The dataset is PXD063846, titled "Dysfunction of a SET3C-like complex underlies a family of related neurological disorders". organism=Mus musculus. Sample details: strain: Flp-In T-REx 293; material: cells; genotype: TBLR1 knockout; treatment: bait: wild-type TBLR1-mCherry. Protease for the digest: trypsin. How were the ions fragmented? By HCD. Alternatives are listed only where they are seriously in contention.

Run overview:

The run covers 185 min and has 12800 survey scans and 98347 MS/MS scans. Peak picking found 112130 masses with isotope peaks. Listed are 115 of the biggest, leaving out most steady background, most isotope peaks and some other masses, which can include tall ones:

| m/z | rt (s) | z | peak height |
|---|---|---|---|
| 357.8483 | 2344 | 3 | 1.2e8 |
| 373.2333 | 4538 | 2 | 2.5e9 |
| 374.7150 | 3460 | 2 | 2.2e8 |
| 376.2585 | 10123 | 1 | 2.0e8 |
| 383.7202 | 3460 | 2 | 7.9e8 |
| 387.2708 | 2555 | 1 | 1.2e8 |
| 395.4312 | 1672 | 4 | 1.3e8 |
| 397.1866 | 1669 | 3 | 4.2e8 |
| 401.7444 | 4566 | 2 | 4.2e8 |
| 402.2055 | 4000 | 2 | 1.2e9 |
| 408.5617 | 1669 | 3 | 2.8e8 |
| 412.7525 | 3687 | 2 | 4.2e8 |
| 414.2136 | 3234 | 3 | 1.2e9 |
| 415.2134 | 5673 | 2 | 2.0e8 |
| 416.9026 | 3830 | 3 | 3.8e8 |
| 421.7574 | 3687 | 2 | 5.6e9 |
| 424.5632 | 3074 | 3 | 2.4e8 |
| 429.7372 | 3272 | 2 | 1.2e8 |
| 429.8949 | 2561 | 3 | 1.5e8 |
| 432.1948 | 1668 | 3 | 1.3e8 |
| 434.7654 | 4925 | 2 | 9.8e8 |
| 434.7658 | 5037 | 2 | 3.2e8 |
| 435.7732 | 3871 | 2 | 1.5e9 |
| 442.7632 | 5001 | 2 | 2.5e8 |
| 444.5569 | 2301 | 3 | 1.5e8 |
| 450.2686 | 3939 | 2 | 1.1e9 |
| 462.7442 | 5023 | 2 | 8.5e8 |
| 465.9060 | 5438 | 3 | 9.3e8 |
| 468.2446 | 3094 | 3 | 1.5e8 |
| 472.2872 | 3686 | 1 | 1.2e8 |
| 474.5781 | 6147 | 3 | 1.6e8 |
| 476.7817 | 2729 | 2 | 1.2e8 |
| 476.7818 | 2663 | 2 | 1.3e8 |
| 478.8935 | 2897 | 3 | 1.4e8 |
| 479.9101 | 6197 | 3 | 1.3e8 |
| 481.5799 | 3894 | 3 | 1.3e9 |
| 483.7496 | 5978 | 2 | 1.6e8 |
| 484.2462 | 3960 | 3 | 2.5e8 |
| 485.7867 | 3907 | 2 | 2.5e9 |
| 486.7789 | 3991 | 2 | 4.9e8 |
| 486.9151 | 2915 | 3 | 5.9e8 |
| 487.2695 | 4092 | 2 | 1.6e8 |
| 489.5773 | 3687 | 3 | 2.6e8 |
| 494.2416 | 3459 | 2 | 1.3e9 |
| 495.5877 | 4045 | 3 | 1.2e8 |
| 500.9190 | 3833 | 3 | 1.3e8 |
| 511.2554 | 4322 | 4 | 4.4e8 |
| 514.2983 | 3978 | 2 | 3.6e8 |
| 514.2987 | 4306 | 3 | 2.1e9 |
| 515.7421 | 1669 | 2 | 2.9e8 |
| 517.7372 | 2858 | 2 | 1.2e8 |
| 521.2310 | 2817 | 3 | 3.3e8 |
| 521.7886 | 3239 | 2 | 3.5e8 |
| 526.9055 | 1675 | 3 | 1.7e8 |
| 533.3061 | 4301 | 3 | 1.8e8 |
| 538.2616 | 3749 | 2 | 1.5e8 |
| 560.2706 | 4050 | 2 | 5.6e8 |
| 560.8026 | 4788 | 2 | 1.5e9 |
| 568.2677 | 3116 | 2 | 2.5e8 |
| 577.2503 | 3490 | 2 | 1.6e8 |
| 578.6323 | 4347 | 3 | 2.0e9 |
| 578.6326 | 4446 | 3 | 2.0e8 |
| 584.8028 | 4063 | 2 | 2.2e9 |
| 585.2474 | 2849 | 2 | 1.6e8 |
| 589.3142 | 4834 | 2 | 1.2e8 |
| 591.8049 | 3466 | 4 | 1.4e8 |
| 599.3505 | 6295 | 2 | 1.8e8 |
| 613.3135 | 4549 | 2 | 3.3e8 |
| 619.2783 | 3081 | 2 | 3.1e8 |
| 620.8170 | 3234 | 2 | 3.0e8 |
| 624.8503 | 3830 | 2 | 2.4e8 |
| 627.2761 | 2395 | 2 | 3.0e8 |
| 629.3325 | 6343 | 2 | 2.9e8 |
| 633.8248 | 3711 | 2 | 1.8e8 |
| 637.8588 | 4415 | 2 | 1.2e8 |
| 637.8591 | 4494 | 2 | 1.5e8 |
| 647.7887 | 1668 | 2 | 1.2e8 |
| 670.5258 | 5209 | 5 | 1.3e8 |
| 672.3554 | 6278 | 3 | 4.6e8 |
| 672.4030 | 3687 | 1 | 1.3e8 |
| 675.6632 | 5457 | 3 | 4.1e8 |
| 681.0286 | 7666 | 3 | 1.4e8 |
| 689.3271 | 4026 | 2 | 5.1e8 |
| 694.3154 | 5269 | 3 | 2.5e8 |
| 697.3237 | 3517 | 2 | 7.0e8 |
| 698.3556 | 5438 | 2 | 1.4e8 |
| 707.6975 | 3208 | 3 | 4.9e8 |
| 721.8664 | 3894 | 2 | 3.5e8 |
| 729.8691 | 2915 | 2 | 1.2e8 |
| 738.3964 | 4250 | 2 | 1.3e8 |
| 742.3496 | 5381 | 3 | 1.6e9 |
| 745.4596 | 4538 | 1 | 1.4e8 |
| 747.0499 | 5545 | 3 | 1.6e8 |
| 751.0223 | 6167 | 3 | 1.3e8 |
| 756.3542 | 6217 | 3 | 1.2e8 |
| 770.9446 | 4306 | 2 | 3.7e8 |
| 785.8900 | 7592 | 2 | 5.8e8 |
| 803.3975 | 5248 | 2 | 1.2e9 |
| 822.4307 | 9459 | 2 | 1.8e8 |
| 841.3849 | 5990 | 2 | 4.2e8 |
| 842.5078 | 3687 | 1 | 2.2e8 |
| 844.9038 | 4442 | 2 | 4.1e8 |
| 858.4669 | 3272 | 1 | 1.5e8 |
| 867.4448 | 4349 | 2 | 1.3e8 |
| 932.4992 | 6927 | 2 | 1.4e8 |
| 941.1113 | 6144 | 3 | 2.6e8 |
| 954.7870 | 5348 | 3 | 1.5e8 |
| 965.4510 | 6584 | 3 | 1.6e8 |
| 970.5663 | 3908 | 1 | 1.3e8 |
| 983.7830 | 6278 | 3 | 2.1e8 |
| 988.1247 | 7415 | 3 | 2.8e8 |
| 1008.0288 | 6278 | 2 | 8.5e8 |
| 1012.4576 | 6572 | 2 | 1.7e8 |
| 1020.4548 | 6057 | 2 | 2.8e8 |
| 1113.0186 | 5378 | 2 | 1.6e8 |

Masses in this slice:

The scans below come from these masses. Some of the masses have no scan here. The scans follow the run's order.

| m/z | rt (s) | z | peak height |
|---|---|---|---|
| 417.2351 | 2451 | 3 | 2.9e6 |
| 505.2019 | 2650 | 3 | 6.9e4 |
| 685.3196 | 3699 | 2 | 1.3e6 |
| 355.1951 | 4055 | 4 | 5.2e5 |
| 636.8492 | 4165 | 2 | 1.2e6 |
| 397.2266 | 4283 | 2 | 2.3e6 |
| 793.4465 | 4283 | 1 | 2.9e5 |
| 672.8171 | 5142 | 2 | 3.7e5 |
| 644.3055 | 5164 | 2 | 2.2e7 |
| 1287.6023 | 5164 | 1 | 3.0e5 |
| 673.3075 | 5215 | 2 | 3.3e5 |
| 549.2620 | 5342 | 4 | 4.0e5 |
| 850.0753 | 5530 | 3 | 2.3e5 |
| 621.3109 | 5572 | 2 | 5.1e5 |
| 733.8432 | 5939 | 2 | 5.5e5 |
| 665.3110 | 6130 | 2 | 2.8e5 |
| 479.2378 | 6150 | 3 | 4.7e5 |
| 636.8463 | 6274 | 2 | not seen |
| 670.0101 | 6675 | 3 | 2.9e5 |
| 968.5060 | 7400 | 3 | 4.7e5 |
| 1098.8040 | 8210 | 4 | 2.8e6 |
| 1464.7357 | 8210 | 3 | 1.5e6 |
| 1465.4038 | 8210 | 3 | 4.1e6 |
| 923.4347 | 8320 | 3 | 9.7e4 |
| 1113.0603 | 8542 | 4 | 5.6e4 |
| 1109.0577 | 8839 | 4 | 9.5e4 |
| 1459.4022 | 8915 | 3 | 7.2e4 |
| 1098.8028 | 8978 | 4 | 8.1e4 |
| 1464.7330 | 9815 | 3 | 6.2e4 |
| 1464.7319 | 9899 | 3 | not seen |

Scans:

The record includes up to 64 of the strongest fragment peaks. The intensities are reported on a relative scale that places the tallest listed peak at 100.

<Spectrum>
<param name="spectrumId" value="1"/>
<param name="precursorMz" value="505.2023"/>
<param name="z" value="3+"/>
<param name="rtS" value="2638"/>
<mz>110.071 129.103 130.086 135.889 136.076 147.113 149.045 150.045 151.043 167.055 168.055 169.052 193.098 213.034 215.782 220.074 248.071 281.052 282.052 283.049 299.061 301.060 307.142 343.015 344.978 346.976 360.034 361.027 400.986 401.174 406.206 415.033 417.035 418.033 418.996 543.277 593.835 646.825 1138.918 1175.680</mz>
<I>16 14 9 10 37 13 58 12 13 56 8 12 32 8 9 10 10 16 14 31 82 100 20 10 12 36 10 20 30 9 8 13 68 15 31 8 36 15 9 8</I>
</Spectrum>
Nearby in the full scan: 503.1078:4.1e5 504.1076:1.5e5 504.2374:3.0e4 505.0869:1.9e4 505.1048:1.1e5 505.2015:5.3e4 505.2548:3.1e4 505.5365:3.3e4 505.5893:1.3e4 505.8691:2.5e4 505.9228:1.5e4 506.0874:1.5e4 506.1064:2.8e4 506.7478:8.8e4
Fragment assignments: imm H 110.071, y1-H2O 129.103, y1-NH3 130.086, y1 147.113, a2 220.074, b2 248.071, y2 307.142, y3 406.206, y4 543.277
Call: SC(cam)STDM(ox)C(cam)IHVC(cam)K, strong, 85%

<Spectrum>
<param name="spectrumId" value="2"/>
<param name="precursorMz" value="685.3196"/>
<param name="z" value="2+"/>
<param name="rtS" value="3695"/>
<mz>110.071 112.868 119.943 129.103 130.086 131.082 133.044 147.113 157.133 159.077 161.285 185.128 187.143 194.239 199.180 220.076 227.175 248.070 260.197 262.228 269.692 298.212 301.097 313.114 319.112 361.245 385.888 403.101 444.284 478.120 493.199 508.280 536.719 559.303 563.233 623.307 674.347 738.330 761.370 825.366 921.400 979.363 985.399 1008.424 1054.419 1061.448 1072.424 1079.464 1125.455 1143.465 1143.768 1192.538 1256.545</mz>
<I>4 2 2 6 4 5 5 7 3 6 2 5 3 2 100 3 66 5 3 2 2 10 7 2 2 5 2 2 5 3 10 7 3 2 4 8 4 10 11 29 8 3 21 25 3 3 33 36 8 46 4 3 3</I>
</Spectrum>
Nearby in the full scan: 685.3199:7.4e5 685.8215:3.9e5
Fragment assignments: y1-H2O 129.103, y1-NH3 130.086, int(AS-CO) 131.082, imm C(cam) 133.044, y1 147.113, int(LA-CO) 157.133, int(AS) 159.077, int(LA) 185.128, a2 199.180, int(SC(cam)-CO) 220.076, b2 227.175, int(SC(cam)) 248.070, y2 260.197, b3 298.212, y3 361.245, y4-CH4SO 444.284, int(C(cam)SDD) 478.120, y8²⁺ 493.199, y4 508.280, y9²⁺ 536.719, y10-H2O²⁺ 563.233, y5 623.307, y6 738.330, y7-CH4SO 761.370, y7 825.366, y8-CH4SO 921.400, y8 985.399, y9-CH4SO 1008.424, y9-H2O 1054.419, y9 1072.424, y10-CH4SO 1079.464, y10-H2O 1125.455, y10 1143.465, y11 1256.545
Call: LLASC(cam)SDDM(ox)TLK, very strong, 99%

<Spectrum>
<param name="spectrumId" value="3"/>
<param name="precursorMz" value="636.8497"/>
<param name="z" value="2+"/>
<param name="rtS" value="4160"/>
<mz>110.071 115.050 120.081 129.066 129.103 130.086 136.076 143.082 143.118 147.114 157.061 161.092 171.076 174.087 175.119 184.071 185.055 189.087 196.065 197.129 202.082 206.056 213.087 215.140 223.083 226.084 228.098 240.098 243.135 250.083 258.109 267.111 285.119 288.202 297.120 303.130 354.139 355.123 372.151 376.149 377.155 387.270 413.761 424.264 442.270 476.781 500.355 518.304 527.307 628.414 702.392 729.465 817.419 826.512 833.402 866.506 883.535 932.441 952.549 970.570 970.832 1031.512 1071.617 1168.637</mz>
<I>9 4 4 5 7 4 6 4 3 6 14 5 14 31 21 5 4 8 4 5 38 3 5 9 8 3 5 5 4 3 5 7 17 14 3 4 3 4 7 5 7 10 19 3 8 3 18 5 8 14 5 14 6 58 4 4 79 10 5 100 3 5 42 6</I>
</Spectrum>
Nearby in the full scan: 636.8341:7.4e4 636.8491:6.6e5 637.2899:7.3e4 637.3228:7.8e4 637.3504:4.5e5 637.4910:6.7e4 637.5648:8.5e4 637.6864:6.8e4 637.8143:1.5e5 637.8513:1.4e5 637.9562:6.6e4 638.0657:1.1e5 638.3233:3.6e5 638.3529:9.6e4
Fragment assignments: int(ST-CO) 161.092, int(ST-H2O) 171.076, a2 174.087, y1 175.119, b2-H2O 184.071, b2-NH3 185.055, int(ST) 189.087, b2 202.082, b3-H2O 285.119, y2 288.202, b3 303.130, b4-H2O 372.151, y3 387.270, y7²⁺ 413.761, y8²⁺ 442.270, y9-H2O²⁺ 476.781, y4 500.355, y10-H2O²⁺ 527.307, y5 628.414, y6 729.465, y7 826.512, y8-NH3 866.506, y8 883.535, y9-H2O 952.549, y9 970.570, y10 1071.617
Call: NSTSGPTQLVLR, very strong, 99%

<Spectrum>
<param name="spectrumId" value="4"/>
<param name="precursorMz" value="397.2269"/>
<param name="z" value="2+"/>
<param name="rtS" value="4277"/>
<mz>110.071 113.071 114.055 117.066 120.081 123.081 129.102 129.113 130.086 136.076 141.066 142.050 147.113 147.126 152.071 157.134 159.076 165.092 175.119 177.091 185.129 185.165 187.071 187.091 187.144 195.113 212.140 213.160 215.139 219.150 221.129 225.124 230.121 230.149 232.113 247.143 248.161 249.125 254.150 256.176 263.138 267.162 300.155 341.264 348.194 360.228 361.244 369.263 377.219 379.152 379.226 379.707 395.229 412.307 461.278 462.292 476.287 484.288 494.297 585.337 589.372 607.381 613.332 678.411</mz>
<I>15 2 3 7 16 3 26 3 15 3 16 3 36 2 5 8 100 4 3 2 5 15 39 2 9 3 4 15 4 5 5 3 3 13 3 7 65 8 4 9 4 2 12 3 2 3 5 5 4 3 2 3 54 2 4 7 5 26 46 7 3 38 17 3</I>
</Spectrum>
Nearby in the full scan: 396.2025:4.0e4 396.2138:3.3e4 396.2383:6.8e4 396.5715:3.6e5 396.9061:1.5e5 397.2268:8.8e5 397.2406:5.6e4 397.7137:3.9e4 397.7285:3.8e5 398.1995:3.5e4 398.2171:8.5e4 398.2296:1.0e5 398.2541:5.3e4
Fragment assignments: imm F 120.081, y1-H2O 129.102, y1-NH3 130.086, y1 147.113, int(AL-CO) 157.134, a2 159.076, int(AL) 185.129, int(LV-CO) 185.165, b2 187.071, int(LV) 213.160, int(VF-CO) 219.150, int(FT-CO) 221.129, y2-H2O 230.149, int(VF) 247.143, y2 248.161, int(FT) 249.125, b3 300.155, int(VFT) 348.194, int(LVF) 360.228, y3-H2O 377.219, y3 395.229, int(LVFT) 461.278, y4-H2O 476.287, y4 494.297, y5-H2O 589.372, y5 607.381
Call: DALVFTK, very strong, 99%

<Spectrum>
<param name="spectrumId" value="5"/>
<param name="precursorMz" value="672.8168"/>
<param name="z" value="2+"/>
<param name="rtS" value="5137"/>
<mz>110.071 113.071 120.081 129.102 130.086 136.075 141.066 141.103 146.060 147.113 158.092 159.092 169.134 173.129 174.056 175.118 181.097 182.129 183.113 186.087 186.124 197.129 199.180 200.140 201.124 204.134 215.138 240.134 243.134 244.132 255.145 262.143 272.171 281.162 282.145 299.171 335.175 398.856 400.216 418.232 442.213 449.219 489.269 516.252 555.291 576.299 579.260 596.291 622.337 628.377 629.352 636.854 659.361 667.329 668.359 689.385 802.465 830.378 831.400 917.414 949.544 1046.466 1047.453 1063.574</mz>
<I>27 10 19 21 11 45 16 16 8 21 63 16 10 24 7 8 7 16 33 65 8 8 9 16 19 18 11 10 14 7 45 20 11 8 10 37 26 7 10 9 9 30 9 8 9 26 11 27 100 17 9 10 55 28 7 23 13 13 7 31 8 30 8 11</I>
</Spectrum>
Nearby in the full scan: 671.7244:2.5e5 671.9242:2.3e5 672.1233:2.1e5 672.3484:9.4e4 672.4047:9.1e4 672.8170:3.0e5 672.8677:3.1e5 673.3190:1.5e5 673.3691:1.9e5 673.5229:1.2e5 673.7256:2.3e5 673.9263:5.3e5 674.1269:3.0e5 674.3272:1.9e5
Fragment assignments: imm F 120.081, y1-H2O 129.102, y1-NH3 130.086, imm Y 136.075, y1 147.113, a2 158.092, b2 186.087, b3-H2O 281.162, b3-NH3 282.145, b3 299.171, y2 335.175, y3 449.219, y4-NH3 579.260, y4 596.291, y5 667.329, y6 830.378, y7 917.414, y8 1046.466
Call: NALESYAFNM(cam)K, moderate, 75%

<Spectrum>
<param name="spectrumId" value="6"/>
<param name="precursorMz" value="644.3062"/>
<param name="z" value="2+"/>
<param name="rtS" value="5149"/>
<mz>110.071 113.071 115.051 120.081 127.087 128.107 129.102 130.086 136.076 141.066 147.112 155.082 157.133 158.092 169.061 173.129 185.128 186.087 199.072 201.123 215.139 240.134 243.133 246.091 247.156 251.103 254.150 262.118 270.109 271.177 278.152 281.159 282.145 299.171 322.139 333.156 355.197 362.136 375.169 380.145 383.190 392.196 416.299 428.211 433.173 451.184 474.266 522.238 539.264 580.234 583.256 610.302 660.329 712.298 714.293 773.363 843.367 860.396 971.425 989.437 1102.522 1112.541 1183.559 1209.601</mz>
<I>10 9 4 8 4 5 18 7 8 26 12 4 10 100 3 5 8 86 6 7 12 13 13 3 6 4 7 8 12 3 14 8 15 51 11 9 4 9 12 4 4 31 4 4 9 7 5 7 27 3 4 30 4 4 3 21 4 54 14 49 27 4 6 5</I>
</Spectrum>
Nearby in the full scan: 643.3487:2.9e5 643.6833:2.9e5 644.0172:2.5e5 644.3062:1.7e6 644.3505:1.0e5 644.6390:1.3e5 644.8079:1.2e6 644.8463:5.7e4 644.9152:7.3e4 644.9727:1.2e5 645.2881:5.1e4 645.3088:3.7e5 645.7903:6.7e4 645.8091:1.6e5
Fragment assignments: imm F 120.081, y1-H2O 129.102, y1-NH3 130.086, imm Y 136.076, y1 147.112, int(AL-CO) 157.133, a2 158.092, b2-NH3 169.061, int(AL) 185.128, b2 186.087, int(LE-CO) 215.139, int(LE) 243.133, int(NM) 246.091, int(SY) 251.103, int(FN) 262.118, a3 271.177, y2 278.152, b3-H2O 281.159, b3-NH3 282.145, b3 299.171, int(SYA) 322.139, int(AFN) 333.156, int(ESY-H2O) 362.136, y3-NH3 375.169, int(ESY) 380.145, y3 392.196, b4 428.211, int(ESYA) 451.184, y4-NH3 522.238, y4 539.264, y5 610.302, y6 773.363, y7-NH3 843.367, y7 860.396, y8-H2O 971.425, y8 989.437, y9 1102.522
Call: NALESYAFNMK, very strong, 99%

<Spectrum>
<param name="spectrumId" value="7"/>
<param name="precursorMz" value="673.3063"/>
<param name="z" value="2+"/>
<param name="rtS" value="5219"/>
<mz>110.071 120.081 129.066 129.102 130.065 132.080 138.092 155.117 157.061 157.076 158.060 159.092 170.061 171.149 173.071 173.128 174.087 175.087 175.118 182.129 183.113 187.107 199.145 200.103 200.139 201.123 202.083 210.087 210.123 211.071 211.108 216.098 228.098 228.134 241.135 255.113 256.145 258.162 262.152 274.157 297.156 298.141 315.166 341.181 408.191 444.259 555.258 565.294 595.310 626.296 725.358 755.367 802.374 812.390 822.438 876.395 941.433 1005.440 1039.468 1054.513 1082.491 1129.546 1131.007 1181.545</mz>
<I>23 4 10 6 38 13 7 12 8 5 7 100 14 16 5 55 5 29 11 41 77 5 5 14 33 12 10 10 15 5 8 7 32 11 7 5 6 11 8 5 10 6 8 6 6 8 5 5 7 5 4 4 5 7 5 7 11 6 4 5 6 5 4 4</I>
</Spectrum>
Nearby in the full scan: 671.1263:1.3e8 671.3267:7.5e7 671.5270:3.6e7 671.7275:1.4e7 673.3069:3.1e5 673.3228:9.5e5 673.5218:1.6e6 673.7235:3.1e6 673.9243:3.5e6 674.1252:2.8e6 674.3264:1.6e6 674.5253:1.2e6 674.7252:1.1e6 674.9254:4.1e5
Fragment assignments: imm F 120.081, a1 129.066, y1-H2O 129.102, b1 157.061, a2 200.103, b2-H2O 210.087, b2-NH3 211.071, b2 228.098, b3 341.181, y3 408.191, y4 555.258, y5 626.296, y6-CH4SO 725.358, y7-CH4SO 812.390, y7 876.395, y8-CH4SO 941.433, y8 1005.440
Call: (ac)-NALESYAFNM(ox)K, very weak, 35%

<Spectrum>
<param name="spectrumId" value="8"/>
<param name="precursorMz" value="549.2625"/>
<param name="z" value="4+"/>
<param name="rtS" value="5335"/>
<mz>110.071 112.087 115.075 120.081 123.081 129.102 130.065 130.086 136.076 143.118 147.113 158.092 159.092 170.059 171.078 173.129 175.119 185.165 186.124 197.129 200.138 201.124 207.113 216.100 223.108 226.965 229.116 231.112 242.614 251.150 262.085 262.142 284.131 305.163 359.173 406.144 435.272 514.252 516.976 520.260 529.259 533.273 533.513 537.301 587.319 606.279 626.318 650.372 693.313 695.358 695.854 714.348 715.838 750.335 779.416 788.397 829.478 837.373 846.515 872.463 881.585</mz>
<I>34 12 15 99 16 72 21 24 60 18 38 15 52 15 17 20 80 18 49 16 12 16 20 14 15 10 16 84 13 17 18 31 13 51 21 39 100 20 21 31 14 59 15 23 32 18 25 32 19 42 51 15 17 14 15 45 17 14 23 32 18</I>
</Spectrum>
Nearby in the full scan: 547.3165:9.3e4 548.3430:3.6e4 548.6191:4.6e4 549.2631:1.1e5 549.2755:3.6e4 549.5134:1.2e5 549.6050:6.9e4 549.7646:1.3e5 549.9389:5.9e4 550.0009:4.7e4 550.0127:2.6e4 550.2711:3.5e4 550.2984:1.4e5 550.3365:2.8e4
Fragment assignments: imm H 110.071, imm F 120.081, y1-H2O 129.102, y1-NH3 130.086, y1 147.113, imm W 159.092, a2 231.112, y2 262.142, b3 406.144, y4 537.301, y9²⁺ 587.319, y11²⁺ 695.358, y11²⁺+i 695.854, y12²⁺ 788.397
Call: (pyro)-QFM(ox)NVWTDHEKEIFKDK, very strong, 99%

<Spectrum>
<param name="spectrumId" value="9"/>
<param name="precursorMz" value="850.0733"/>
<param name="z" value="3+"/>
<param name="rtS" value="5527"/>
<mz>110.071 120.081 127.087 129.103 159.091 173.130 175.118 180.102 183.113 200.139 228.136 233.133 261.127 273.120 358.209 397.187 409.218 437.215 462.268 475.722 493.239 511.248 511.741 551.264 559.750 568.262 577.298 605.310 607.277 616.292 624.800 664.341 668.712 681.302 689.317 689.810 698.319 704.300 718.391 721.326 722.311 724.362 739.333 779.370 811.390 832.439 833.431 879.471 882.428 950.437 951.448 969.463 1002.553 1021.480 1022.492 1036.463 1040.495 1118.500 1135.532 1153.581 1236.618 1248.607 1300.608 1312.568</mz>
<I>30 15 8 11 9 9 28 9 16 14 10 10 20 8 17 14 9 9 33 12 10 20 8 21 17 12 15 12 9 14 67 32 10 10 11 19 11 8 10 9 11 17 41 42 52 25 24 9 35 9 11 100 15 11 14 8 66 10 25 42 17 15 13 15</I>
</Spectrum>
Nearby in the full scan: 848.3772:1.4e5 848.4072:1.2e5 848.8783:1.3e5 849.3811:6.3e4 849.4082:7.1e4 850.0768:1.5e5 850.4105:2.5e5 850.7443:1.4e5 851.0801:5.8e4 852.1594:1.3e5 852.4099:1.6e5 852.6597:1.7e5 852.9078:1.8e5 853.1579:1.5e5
Fragment assignments: imm F 120.081, y1 175.118, a3 228.136, int(LM(ox)-CO) 233.133, int(LM(ox)) 261.127, int(GTN) 273.120, y3-NH3 358.209, y4 462.268, b6-H2O 493.239, b6 511.248, y10-H2O²⁺ 511.741, y5 577.298, b7-H2O 607.277, b8-H2O 721.326, b8-NH3 722.311, y6 724.362, b8 739.333, y7 811.390, y8 882.428, b10 950.437, y9-H2O 951.448, y9 969.463, b11 1021.480, y10-H2O 1022.492, y10 1040.495, b12-NH3 1118.500, b12 1135.532, y11 1153.581, y12-CH4SO 1236.618, b13 1248.607, y12 1300.608
Call: PTGPGTNNPNANLM(ox)LASASFDSTVR, very strong, 99%

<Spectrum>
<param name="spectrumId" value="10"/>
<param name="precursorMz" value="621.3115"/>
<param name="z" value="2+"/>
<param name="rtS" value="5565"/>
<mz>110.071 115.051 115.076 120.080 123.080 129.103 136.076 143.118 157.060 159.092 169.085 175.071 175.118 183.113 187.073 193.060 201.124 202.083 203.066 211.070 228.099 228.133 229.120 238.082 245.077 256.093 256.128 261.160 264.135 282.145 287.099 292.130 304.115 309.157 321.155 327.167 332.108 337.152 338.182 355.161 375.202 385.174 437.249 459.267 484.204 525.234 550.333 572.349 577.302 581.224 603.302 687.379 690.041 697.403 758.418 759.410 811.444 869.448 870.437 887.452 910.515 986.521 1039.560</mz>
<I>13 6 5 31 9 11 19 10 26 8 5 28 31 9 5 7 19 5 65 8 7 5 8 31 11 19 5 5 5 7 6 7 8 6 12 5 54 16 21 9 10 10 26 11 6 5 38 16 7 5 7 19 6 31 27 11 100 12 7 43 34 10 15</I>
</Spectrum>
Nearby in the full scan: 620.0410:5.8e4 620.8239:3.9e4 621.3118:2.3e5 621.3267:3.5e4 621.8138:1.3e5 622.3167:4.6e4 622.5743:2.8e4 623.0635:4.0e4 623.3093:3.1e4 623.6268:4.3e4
Fragment assignments: imm F 120.080, imm Y 136.076, a2 175.071, y1 175.118, int(EV-CO) 201.124, b2 203.066, int(EV) 229.120, int(DE) 245.077, int(FL) 261.160, a3 304.115, y2-NH3 321.155, b3 332.108, y2 338.182, int(NFL) 375.202, y3 437.249, y4 550.333, y5 697.403, y6 811.444, y7 910.515, y8 1039.560
Call: SDEVNFLVYR, very strong, 99%

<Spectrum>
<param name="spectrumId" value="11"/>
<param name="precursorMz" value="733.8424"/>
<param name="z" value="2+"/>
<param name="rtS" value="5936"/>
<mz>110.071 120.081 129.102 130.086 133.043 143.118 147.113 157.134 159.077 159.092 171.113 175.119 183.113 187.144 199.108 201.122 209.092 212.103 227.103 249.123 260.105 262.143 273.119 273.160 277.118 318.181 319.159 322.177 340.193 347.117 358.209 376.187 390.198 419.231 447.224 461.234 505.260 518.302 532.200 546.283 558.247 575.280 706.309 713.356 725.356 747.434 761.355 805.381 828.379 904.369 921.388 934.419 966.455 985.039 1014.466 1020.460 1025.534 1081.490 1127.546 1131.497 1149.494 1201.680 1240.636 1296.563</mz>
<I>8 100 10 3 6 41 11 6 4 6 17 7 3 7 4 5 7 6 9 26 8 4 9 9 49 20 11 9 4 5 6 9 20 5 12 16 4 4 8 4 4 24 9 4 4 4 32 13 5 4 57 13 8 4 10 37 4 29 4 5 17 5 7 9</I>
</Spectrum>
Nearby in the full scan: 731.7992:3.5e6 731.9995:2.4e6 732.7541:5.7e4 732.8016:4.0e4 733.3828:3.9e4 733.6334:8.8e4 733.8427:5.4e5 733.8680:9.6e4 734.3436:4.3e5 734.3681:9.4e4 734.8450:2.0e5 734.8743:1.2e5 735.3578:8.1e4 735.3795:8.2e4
Fragment assignments: imm F 120.081, y1-H2O 129.102, y1-NH3 130.086, imm C(cam) 133.043, a2 143.118, y1 147.113, imm W 159.092, b2 171.113, int(FE-CO) 249.123, int(VC(cam)) 260.105, y2 262.143, int(FE) 277.118, b3 318.181, y3 319.159, int(C(cam)W) 347.117, int(FEV) 376.187, y4 390.198, a4 419.231, b4 447.224, y5 461.234, int(C(cam)WNA) 532.200, b5 546.283, y6-NH3 558.247, y6 575.280, b6 706.309, y7 761.355, y8-NH3 904.369, y8 921.388, y9 1020.460, b10-NH3 1131.497, y10 1149.494, y11 1296.563
Call: GIFEVC(cam)WNAAGDK, very strong, 99%

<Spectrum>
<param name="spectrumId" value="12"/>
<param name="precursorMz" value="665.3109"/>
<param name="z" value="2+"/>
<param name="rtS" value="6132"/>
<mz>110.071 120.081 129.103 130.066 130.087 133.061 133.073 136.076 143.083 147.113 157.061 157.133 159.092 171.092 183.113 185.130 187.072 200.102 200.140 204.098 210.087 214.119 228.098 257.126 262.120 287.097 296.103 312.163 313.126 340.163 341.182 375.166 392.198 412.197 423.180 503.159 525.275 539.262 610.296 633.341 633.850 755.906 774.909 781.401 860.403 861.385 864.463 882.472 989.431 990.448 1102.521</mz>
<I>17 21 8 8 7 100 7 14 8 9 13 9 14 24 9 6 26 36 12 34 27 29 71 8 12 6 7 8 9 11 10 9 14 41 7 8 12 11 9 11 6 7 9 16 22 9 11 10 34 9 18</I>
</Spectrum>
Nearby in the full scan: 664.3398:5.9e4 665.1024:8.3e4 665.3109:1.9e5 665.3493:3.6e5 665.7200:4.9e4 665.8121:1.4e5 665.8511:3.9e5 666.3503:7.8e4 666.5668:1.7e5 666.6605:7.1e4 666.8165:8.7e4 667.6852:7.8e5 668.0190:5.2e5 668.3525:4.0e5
Relative to scan 6, this peptide measures about 42.01 Da heavier. Recurring here: scan 6's y1, y3, y4, y5, y7, y8 and y9. Moved by the same mass: that scan's b2 to 228.098, b3 to 341.182.
Fragment assignments: imm F 120.081, y1-H2O 129.103, y1-NH3 130.087, imm Y 136.076, y1 147.113, b1 157.061, a2 200.102, b2-H2O 210.087, b2 228.098, b3 341.182, y3-NH3 375.166, y3 392.198, y4 539.262, y5 610.296, y7 860.403, y8 989.431, y9 1102.521
Call: (ac)-NALESYAFNMK, strong, 85%

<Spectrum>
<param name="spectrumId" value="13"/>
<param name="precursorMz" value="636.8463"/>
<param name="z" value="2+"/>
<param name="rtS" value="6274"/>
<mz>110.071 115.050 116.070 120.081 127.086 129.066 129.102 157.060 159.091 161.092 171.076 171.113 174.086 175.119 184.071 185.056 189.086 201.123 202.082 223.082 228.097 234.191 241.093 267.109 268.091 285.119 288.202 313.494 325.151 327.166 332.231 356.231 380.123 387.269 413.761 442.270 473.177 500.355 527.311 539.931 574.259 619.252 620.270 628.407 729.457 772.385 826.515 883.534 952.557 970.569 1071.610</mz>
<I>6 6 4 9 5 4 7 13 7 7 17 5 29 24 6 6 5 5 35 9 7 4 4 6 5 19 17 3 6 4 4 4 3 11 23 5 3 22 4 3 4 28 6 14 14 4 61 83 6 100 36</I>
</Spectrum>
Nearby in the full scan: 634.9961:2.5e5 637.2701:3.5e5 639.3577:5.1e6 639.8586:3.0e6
Same precursor as scan 3, but 35 min later. Shared peaks include that scan's y5, y6, y7, y7²⁺, y8, y8²⁺, y9 and y10.
Fragment assignments: int(ST-CO) 161.092, int(ST-H2O) 171.076, a2 174.086, y1 175.119, b2-H2O 184.071, b2-NH3 185.056, int(ST) 189.086, b2 202.082, b3-H2O 285.119, y2 288.202, int(PTQ) 327.166, y6-H2O²⁺ 356.231, y3 387.269, y7²⁺ 413.761, y8²⁺ 442.270, y4 500.355, y10-H2O²⁺ 527.311, y5 628.407, y6 729.457, y7 826.515, y8 883.534, y9-H2O 952.557, y9 970.569, y10 1071.610
Call: NSTSGPTQLVLR, very strong, 99%

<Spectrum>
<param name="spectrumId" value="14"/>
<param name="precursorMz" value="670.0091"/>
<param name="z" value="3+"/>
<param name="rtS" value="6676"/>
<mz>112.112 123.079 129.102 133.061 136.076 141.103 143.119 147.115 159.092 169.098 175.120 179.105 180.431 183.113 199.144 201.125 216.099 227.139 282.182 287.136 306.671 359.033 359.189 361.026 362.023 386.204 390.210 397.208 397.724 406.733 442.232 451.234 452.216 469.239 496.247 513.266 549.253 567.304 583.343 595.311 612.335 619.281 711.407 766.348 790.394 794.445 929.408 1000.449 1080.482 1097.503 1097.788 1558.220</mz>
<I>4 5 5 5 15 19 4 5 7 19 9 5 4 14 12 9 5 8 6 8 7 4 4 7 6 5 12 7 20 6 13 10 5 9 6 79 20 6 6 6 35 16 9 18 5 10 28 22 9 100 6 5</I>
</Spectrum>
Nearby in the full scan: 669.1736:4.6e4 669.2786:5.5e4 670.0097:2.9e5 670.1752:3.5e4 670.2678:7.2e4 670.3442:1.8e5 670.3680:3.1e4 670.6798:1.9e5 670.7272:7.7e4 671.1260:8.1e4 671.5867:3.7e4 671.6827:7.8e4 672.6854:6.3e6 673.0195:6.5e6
Fragment assignments: imm Y 136.076, int(PA-CO) 141.103, int(PA) 169.098, y1 175.120, int(VT-H2O) 183.113, a2 199.144, int(VT) 201.125, int(TN) 216.099, b2 227.139, int(TNA) 287.136, int(VTNA) 386.204, y3 390.210, b4 442.232, b5-NH3 496.247, b5 513.266, y9²⁺ 549.253, b6-NH3 595.311, b6 612.335, y5 619.281, b7 711.407, y6 766.348, b8-H2O 794.445, y7 929.408, y8 1000.449, y9-NH3 1080.482, y9 1097.503
Call: (+26)-TVTNAVVTVPAYFNDSQR, moderate, 75%

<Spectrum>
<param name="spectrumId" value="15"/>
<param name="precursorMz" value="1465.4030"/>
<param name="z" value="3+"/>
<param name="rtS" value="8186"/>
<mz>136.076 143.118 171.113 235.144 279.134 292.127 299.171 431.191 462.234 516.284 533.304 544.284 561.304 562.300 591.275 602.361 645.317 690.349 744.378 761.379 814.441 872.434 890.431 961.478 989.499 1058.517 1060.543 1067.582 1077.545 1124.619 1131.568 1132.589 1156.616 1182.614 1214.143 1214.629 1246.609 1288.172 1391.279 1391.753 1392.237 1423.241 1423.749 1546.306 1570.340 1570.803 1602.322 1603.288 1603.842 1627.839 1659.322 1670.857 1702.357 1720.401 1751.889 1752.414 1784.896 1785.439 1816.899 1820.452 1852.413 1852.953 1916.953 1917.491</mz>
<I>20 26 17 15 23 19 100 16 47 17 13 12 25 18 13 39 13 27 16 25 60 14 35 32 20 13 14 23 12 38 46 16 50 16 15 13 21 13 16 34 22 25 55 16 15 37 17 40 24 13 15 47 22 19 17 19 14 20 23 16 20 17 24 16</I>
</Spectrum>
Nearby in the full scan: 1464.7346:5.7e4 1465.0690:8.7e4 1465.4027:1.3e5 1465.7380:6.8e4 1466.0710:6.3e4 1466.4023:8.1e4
Fragment assignments: imm Y 136.076, a2 143.118, b2 171.113, int(QY) 292.127, b3 299.171, b4 462.234, b5 561.304, y5 602.361, b6 690.349, b7 761.379, y7 814.441, b8 890.431, y8 961.478, b9 989.499, b10-H2O 1058.517, y9 1060.543, y10-CH4SO 1067.582, y21-CH4SO²⁺ 1124.619, y21²⁺ 1156.616, y11-CH4SO 1182.614, y22²⁺ 1214.143, y11 1246.609, y26²⁺ 1423.241, y26²⁺+i 1423.749, y31²⁺ 1702.357, y32²⁺ 1751.889
Call: GLQYVEAEVSINEDGTLFDGRPIESLSLIDAVM(ox)PDVVQTR at M+2, moderate, 70%; alternatively GLQYVEAEVSIN(deam)EDGTLFDGRPIESLSLIDAVM(ox)PDVVQTR at M+1, very weak, 15%
A deamidated peptide is hard to tell from a heavier isotope of the unmodified one.

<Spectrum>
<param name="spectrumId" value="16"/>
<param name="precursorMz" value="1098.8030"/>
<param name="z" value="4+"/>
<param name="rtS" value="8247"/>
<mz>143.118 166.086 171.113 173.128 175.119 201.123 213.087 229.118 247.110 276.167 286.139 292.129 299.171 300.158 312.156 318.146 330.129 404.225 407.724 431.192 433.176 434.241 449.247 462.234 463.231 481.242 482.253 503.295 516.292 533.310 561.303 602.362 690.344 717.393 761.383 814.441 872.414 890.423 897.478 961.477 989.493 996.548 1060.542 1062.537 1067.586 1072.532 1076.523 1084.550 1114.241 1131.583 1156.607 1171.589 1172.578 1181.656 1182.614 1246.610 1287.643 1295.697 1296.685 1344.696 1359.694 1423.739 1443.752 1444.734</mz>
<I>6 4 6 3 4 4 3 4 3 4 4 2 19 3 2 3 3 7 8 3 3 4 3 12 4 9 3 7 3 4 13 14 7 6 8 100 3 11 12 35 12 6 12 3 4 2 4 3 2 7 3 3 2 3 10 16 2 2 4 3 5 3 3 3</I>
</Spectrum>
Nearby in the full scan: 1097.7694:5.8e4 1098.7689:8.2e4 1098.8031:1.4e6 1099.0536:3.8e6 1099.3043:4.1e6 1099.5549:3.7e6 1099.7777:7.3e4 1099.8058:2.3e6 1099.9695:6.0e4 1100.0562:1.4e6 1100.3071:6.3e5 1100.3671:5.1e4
Fragment assignments: a2 143.118, b2 171.113, int(SI-CO) 173.128, y1 175.119, int(SI) 201.123, int(PD) 213.087, int(VE) 229.118, int(VM(ox)) 247.110, y2 276.167, int(DAV) 286.139, int(QY) 292.129, b3 299.171, int(PDV) 312.156, int(AVM(ox)) 318.146, int(EAE) 330.129, y3 404.225, y7²⁺ 407.724, int(DAVM(ox)) 433.176, a4 434.241, b4 462.234, y8²⁺ 481.242, y4 503.295, a5 533.310, b5 561.303, y5 602.362, b6 690.344, y6 717.393, b7 761.383, y7 814.441, b8-H2O 872.414, b8 890.423, y8-CH4SO 897.478, y8 961.477, b9 989.493, y9-CH4SO 996.548, y9 1060.542, y10-CH4SO 1067.586, b10 1076.523, y39⁴⁺ 1084.550, y10 1131.583, y21²⁺ 1156.607, b11-H2O 1171.589, b11-NH3 1172.578, y11-CH4SO 1182.614, y11 1246.610, y12-CH4SO 1295.697, y12 1359.694
Call: GLQYVEAEVSINEDGTLFDGRPIESLSLIDAVM(ox)PDVVQTR, strong, 95%; alternatively GLQYVEAEISINEDGTVFDGRPIESLSLIDAVM(ox)PDVVQTR, very weak, 5%
The evidence is split between these peptides.

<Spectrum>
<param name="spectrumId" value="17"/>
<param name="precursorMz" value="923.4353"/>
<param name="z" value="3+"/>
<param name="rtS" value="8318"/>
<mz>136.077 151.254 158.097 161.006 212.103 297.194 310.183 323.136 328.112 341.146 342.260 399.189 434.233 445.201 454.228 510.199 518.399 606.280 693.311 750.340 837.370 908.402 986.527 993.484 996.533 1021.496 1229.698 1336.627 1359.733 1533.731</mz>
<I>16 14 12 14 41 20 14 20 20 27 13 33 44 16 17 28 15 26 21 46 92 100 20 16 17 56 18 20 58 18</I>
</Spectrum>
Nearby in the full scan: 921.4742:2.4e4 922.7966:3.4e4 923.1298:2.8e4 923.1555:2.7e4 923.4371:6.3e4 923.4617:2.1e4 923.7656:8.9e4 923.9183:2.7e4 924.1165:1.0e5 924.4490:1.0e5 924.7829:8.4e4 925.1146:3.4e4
Fragment assignments: int(NP) 212.103, b3-H2O 328.112, y4 434.233, y6 606.280, y7 693.311, y8 750.340, y9 837.370, y10 908.402, y11 1021.496, y14 1336.627
Call: ESEVFIC(cam)AWNPVSDLLASGSGDSTAR, strong, 90%

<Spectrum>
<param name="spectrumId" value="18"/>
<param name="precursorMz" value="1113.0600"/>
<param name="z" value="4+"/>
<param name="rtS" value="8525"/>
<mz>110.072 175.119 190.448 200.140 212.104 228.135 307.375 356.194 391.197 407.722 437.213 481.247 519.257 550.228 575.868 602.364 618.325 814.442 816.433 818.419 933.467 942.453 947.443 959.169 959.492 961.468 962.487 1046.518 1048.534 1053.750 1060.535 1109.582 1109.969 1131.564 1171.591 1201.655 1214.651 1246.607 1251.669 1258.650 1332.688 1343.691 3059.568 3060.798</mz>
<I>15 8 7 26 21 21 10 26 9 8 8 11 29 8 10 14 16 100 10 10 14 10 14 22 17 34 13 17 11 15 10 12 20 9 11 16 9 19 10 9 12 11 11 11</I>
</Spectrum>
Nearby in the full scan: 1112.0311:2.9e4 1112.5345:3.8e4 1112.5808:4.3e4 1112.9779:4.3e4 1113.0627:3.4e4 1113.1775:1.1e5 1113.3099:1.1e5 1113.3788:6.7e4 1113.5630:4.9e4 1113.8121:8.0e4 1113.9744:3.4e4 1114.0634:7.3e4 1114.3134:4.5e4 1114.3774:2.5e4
Fragment assignments: y1 175.119, a2 200.140, b2 228.135, b3 356.194, int(QYV) 391.197, y7²⁺ 407.722, y8²⁺ 481.247, b4 519.257, y5 602.364, b5 618.325, y7 814.442, b7 818.419, b8 947.443, y8 961.468, b9 1046.518, y9 1060.535, y10 1131.564, b11 1246.607
Call: (cam)-GLQYVEAEVSINEDGTLFDGRPIESLSLIDAVM(ox)PDVVQTR, weak, 40%

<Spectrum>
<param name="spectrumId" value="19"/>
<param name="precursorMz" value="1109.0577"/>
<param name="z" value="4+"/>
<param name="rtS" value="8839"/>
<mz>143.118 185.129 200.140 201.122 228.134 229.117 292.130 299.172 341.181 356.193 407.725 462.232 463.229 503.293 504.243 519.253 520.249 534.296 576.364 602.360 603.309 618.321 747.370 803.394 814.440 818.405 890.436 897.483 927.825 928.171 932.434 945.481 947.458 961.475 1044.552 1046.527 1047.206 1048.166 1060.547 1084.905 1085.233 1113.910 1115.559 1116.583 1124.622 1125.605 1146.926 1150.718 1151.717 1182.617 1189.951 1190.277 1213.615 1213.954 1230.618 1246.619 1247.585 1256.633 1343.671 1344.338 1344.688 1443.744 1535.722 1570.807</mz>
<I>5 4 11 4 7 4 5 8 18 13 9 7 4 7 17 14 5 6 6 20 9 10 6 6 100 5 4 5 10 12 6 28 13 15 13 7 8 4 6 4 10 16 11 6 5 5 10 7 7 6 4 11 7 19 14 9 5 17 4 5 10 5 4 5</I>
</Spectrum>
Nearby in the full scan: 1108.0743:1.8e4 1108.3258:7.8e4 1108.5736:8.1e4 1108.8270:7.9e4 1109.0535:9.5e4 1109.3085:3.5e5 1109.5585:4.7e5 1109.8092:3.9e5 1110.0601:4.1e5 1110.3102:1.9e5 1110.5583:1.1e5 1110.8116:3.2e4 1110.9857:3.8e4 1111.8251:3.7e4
Fragment assignments: a2 200.140, int(SI) 201.122, b2 228.134, int(VE) 229.117, int(QY) 292.130, b3 356.193, y7²⁺ 407.725, y4 503.293, b4 519.253, y5 602.360, b5 618.321, b6 747.370, y7 814.440, b7 818.405, y8 945.481, b8 947.458, y9 1044.552, b9 1046.527, y11 1230.618, b11 1246.619
Call: (cam)-GLQYVEAEVSINEDGTLFDGRPIESLSLIDAVMPDVVQTR, weak, 40%

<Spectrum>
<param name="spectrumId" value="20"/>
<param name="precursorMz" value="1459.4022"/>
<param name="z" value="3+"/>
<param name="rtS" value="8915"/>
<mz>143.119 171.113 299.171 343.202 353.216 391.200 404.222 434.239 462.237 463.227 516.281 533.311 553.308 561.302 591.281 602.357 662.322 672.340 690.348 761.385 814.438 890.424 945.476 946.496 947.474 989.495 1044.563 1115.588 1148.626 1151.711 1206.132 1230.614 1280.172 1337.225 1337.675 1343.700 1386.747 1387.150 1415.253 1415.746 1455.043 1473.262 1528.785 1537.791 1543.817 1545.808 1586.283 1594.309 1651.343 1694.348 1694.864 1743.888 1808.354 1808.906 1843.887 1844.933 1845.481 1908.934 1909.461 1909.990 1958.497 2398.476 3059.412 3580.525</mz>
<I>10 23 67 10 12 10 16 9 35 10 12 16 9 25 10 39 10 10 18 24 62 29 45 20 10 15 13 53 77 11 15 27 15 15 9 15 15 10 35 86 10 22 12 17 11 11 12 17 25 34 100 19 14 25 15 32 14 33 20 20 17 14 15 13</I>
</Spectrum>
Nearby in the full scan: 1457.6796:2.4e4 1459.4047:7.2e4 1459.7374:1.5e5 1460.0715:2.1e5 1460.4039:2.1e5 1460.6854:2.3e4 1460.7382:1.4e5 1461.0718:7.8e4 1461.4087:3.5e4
Against scan 16, the neutral mass is about 16.00 Da lighter. The peaks in common include scan 16's b5, b6, b7, b8, b9, y3, y5 and y7. Moved by the same mass: that scan's y8 to 945.476, y9 to 1044.563, y10 to 1115.588, y11 to 1230.614, y12 to 1343.700.
Fragment assignments: a2 143.119, b2 171.113, b3 299.171, int(QYV) 391.200, y3 404.222, a4 434.239, b4 462.237, a5 533.311, b5 561.302, y5 602.357, y12²⁺ 672.340, b6 690.348, b7 761.385, y7 814.438, b8 890.424, y8 945.476, b9 989.495, y9 1044.563, y10 1115.588, y21²⁺ 1148.626, y22²⁺ 1206.132, y11 1230.614, y12 1343.700, y25²⁺ 1386.747, y26²⁺ 1415.253, y26²⁺+i 1415.746, y28-NH3²⁺ 1528.785, y14 1543.817, y29²⁺ 1594.309, y31²⁺ 1694.348, y31²⁺+i 1694.864, y32²⁺ 1743.888
Call: GLQYVEAEVSINEDGTLFDGRPIESLSLIDAVMPDVVQTR, very strong, 99%

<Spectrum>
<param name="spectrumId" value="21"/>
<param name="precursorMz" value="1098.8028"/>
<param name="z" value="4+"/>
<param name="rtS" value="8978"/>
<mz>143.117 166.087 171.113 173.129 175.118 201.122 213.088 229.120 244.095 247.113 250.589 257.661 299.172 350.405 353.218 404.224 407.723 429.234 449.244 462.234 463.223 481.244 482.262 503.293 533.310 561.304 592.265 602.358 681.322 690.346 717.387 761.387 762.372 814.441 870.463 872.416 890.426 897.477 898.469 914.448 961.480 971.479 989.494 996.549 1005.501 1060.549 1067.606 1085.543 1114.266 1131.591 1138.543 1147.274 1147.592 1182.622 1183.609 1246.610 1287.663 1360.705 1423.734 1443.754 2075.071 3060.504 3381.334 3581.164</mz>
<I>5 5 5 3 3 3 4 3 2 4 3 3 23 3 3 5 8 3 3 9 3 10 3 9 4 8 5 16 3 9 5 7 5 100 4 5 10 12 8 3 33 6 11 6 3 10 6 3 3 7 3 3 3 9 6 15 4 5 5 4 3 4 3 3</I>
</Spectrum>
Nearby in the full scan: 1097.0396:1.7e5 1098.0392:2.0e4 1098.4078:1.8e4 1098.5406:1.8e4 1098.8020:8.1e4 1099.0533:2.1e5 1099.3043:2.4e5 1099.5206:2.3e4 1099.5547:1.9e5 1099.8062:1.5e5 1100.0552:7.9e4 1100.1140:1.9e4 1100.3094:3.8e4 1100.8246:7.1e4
Fragment assignments: no assignments
Call: no reliable match

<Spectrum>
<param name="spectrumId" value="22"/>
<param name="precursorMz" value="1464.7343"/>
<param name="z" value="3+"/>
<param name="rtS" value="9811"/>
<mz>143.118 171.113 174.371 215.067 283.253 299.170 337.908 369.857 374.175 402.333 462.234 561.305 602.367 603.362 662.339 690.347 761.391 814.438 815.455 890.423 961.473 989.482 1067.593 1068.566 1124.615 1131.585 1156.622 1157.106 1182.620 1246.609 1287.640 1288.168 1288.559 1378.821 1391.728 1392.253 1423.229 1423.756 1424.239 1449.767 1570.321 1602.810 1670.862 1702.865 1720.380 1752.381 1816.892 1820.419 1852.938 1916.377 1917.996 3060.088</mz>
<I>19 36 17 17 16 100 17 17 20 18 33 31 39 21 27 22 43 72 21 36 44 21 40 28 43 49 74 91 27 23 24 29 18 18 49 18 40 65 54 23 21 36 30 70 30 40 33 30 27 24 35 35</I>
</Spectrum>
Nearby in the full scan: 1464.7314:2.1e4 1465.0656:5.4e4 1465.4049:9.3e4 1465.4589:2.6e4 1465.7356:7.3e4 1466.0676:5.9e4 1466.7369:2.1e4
Fragment assignments: a2 143.118, b2 171.113, b3 299.170, b4 462.234, b5 561.305, y5 602.367, b6 690.347, b7 761.391, y7 814.438, b8 890.423, y8 961.473, b9 989.482, y21-CH4SO²⁺ 1124.615, y10 1131.585, y21²⁺ 1156.622, y11 1246.609, y23²⁺ 1287.640, y26²⁺ 1423.229
Call: GLQYVEAEVSINEDGTLFDGRPIESLSLIDAVM(ox)PDVVQTR, weak, 40%

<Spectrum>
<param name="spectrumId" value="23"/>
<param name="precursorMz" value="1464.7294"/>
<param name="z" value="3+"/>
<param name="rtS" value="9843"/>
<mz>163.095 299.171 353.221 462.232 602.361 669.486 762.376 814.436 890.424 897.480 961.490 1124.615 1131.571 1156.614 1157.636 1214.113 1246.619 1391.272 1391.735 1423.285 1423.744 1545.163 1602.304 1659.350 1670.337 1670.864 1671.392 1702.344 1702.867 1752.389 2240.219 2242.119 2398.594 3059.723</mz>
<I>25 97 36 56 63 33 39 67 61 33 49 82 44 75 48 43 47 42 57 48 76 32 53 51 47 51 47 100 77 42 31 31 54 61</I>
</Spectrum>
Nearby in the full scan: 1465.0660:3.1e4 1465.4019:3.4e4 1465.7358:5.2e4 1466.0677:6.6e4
Fragment assignments: b3 299.171, b4 462.232, y5 602.361, y7 814.436, b8 890.424, y8-CH4SO 897.480, y8 961.490, y21-CH4SO²⁺ 1124.615, y10 1131.571, y21²⁺ 1156.614, y22²⁺ 1214.113, y11 1246.619, y29²⁺ 1602.304, y31²⁺ 1702.344
Call: GLQYVEAEVSINEDGTLFDGRPIESLSLIDAVM(ox)PDVVQTR, weak, 40%

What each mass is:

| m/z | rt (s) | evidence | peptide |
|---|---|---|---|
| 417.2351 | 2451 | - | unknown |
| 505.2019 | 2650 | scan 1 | SC(cam)STDM(ox)C(cam)IHVC(cam)K |
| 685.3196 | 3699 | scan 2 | LLASC(cam)SDDM(ox)TLK |
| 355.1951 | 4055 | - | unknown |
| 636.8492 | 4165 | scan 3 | NSTSGPTQLVLR |
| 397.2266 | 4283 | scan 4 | DALVFTK |
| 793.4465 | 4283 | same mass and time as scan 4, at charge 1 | DALVFTK |
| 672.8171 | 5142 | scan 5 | NALESYAFNM(cam)K (uncertain) |
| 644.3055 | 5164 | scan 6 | NALESYAFNMK |
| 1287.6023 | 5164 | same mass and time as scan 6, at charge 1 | NALESYAFNMK |
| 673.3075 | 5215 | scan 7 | (ac)-NALESYAFNM(ox)K (only a guess) |
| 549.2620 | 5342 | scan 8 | (pyro)-QFM(ox)NVWTDHEKEIFKDK |
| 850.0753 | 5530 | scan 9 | PTGPGTNNPNANLM(ox)LASASFDSTVR |
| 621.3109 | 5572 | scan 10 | SDEVNFLVYR |
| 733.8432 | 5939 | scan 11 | GIFEVC(cam)WNAAGDK |
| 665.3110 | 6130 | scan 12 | (ac)-NALESYAFNMK |
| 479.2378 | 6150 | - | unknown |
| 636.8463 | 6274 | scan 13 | NSTSGPTQLVLR |
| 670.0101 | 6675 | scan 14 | (+26)-TVTNAVVTVPAYFNDSQR (uncertain) |
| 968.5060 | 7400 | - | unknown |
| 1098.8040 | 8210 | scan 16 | GLQYVEAEVSINEDGTLFDGRPIESLSLIDAVM(ox)PDVVQTR |
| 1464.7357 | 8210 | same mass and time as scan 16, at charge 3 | GLQYVEAEVSINEDGTLFDGRPIESLSLIDAVM(ox)PDVVQTR |
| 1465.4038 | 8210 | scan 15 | GLQYVEAEVSINEDGTLFDGRPIESLSLIDAVM(ox)PDVVQTR at M+2 (uncertain) |
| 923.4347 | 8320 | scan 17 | ESEVFIC(cam)AWNPVSDLLASGSGDSTAR |
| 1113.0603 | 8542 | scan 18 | (cam)-GLQYVEAEVSINEDGTLFDGRPIESLSLIDAVM(ox)PDVVQTR (only a guess) |
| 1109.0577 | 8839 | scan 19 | (cam)-GLQYVEAEVSINEDGTLFDGRPIESLSLIDAVMPDVVQTR (only a guess) |
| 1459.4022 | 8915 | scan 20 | GLQYVEAEVSINEDGTLFDGRPIESLSLIDAVMPDVVQTR |
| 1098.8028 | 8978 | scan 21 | unknown |
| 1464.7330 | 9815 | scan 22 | GLQYVEAEVSINEDGTLFDGRPIESLSLIDAVM(ox)PDVVQTR (only a guess) |
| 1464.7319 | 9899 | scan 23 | GLQYVEAEVSINEDGTLFDGRPIESLSLIDAVM(ox)PDVVQTR (only a guess) |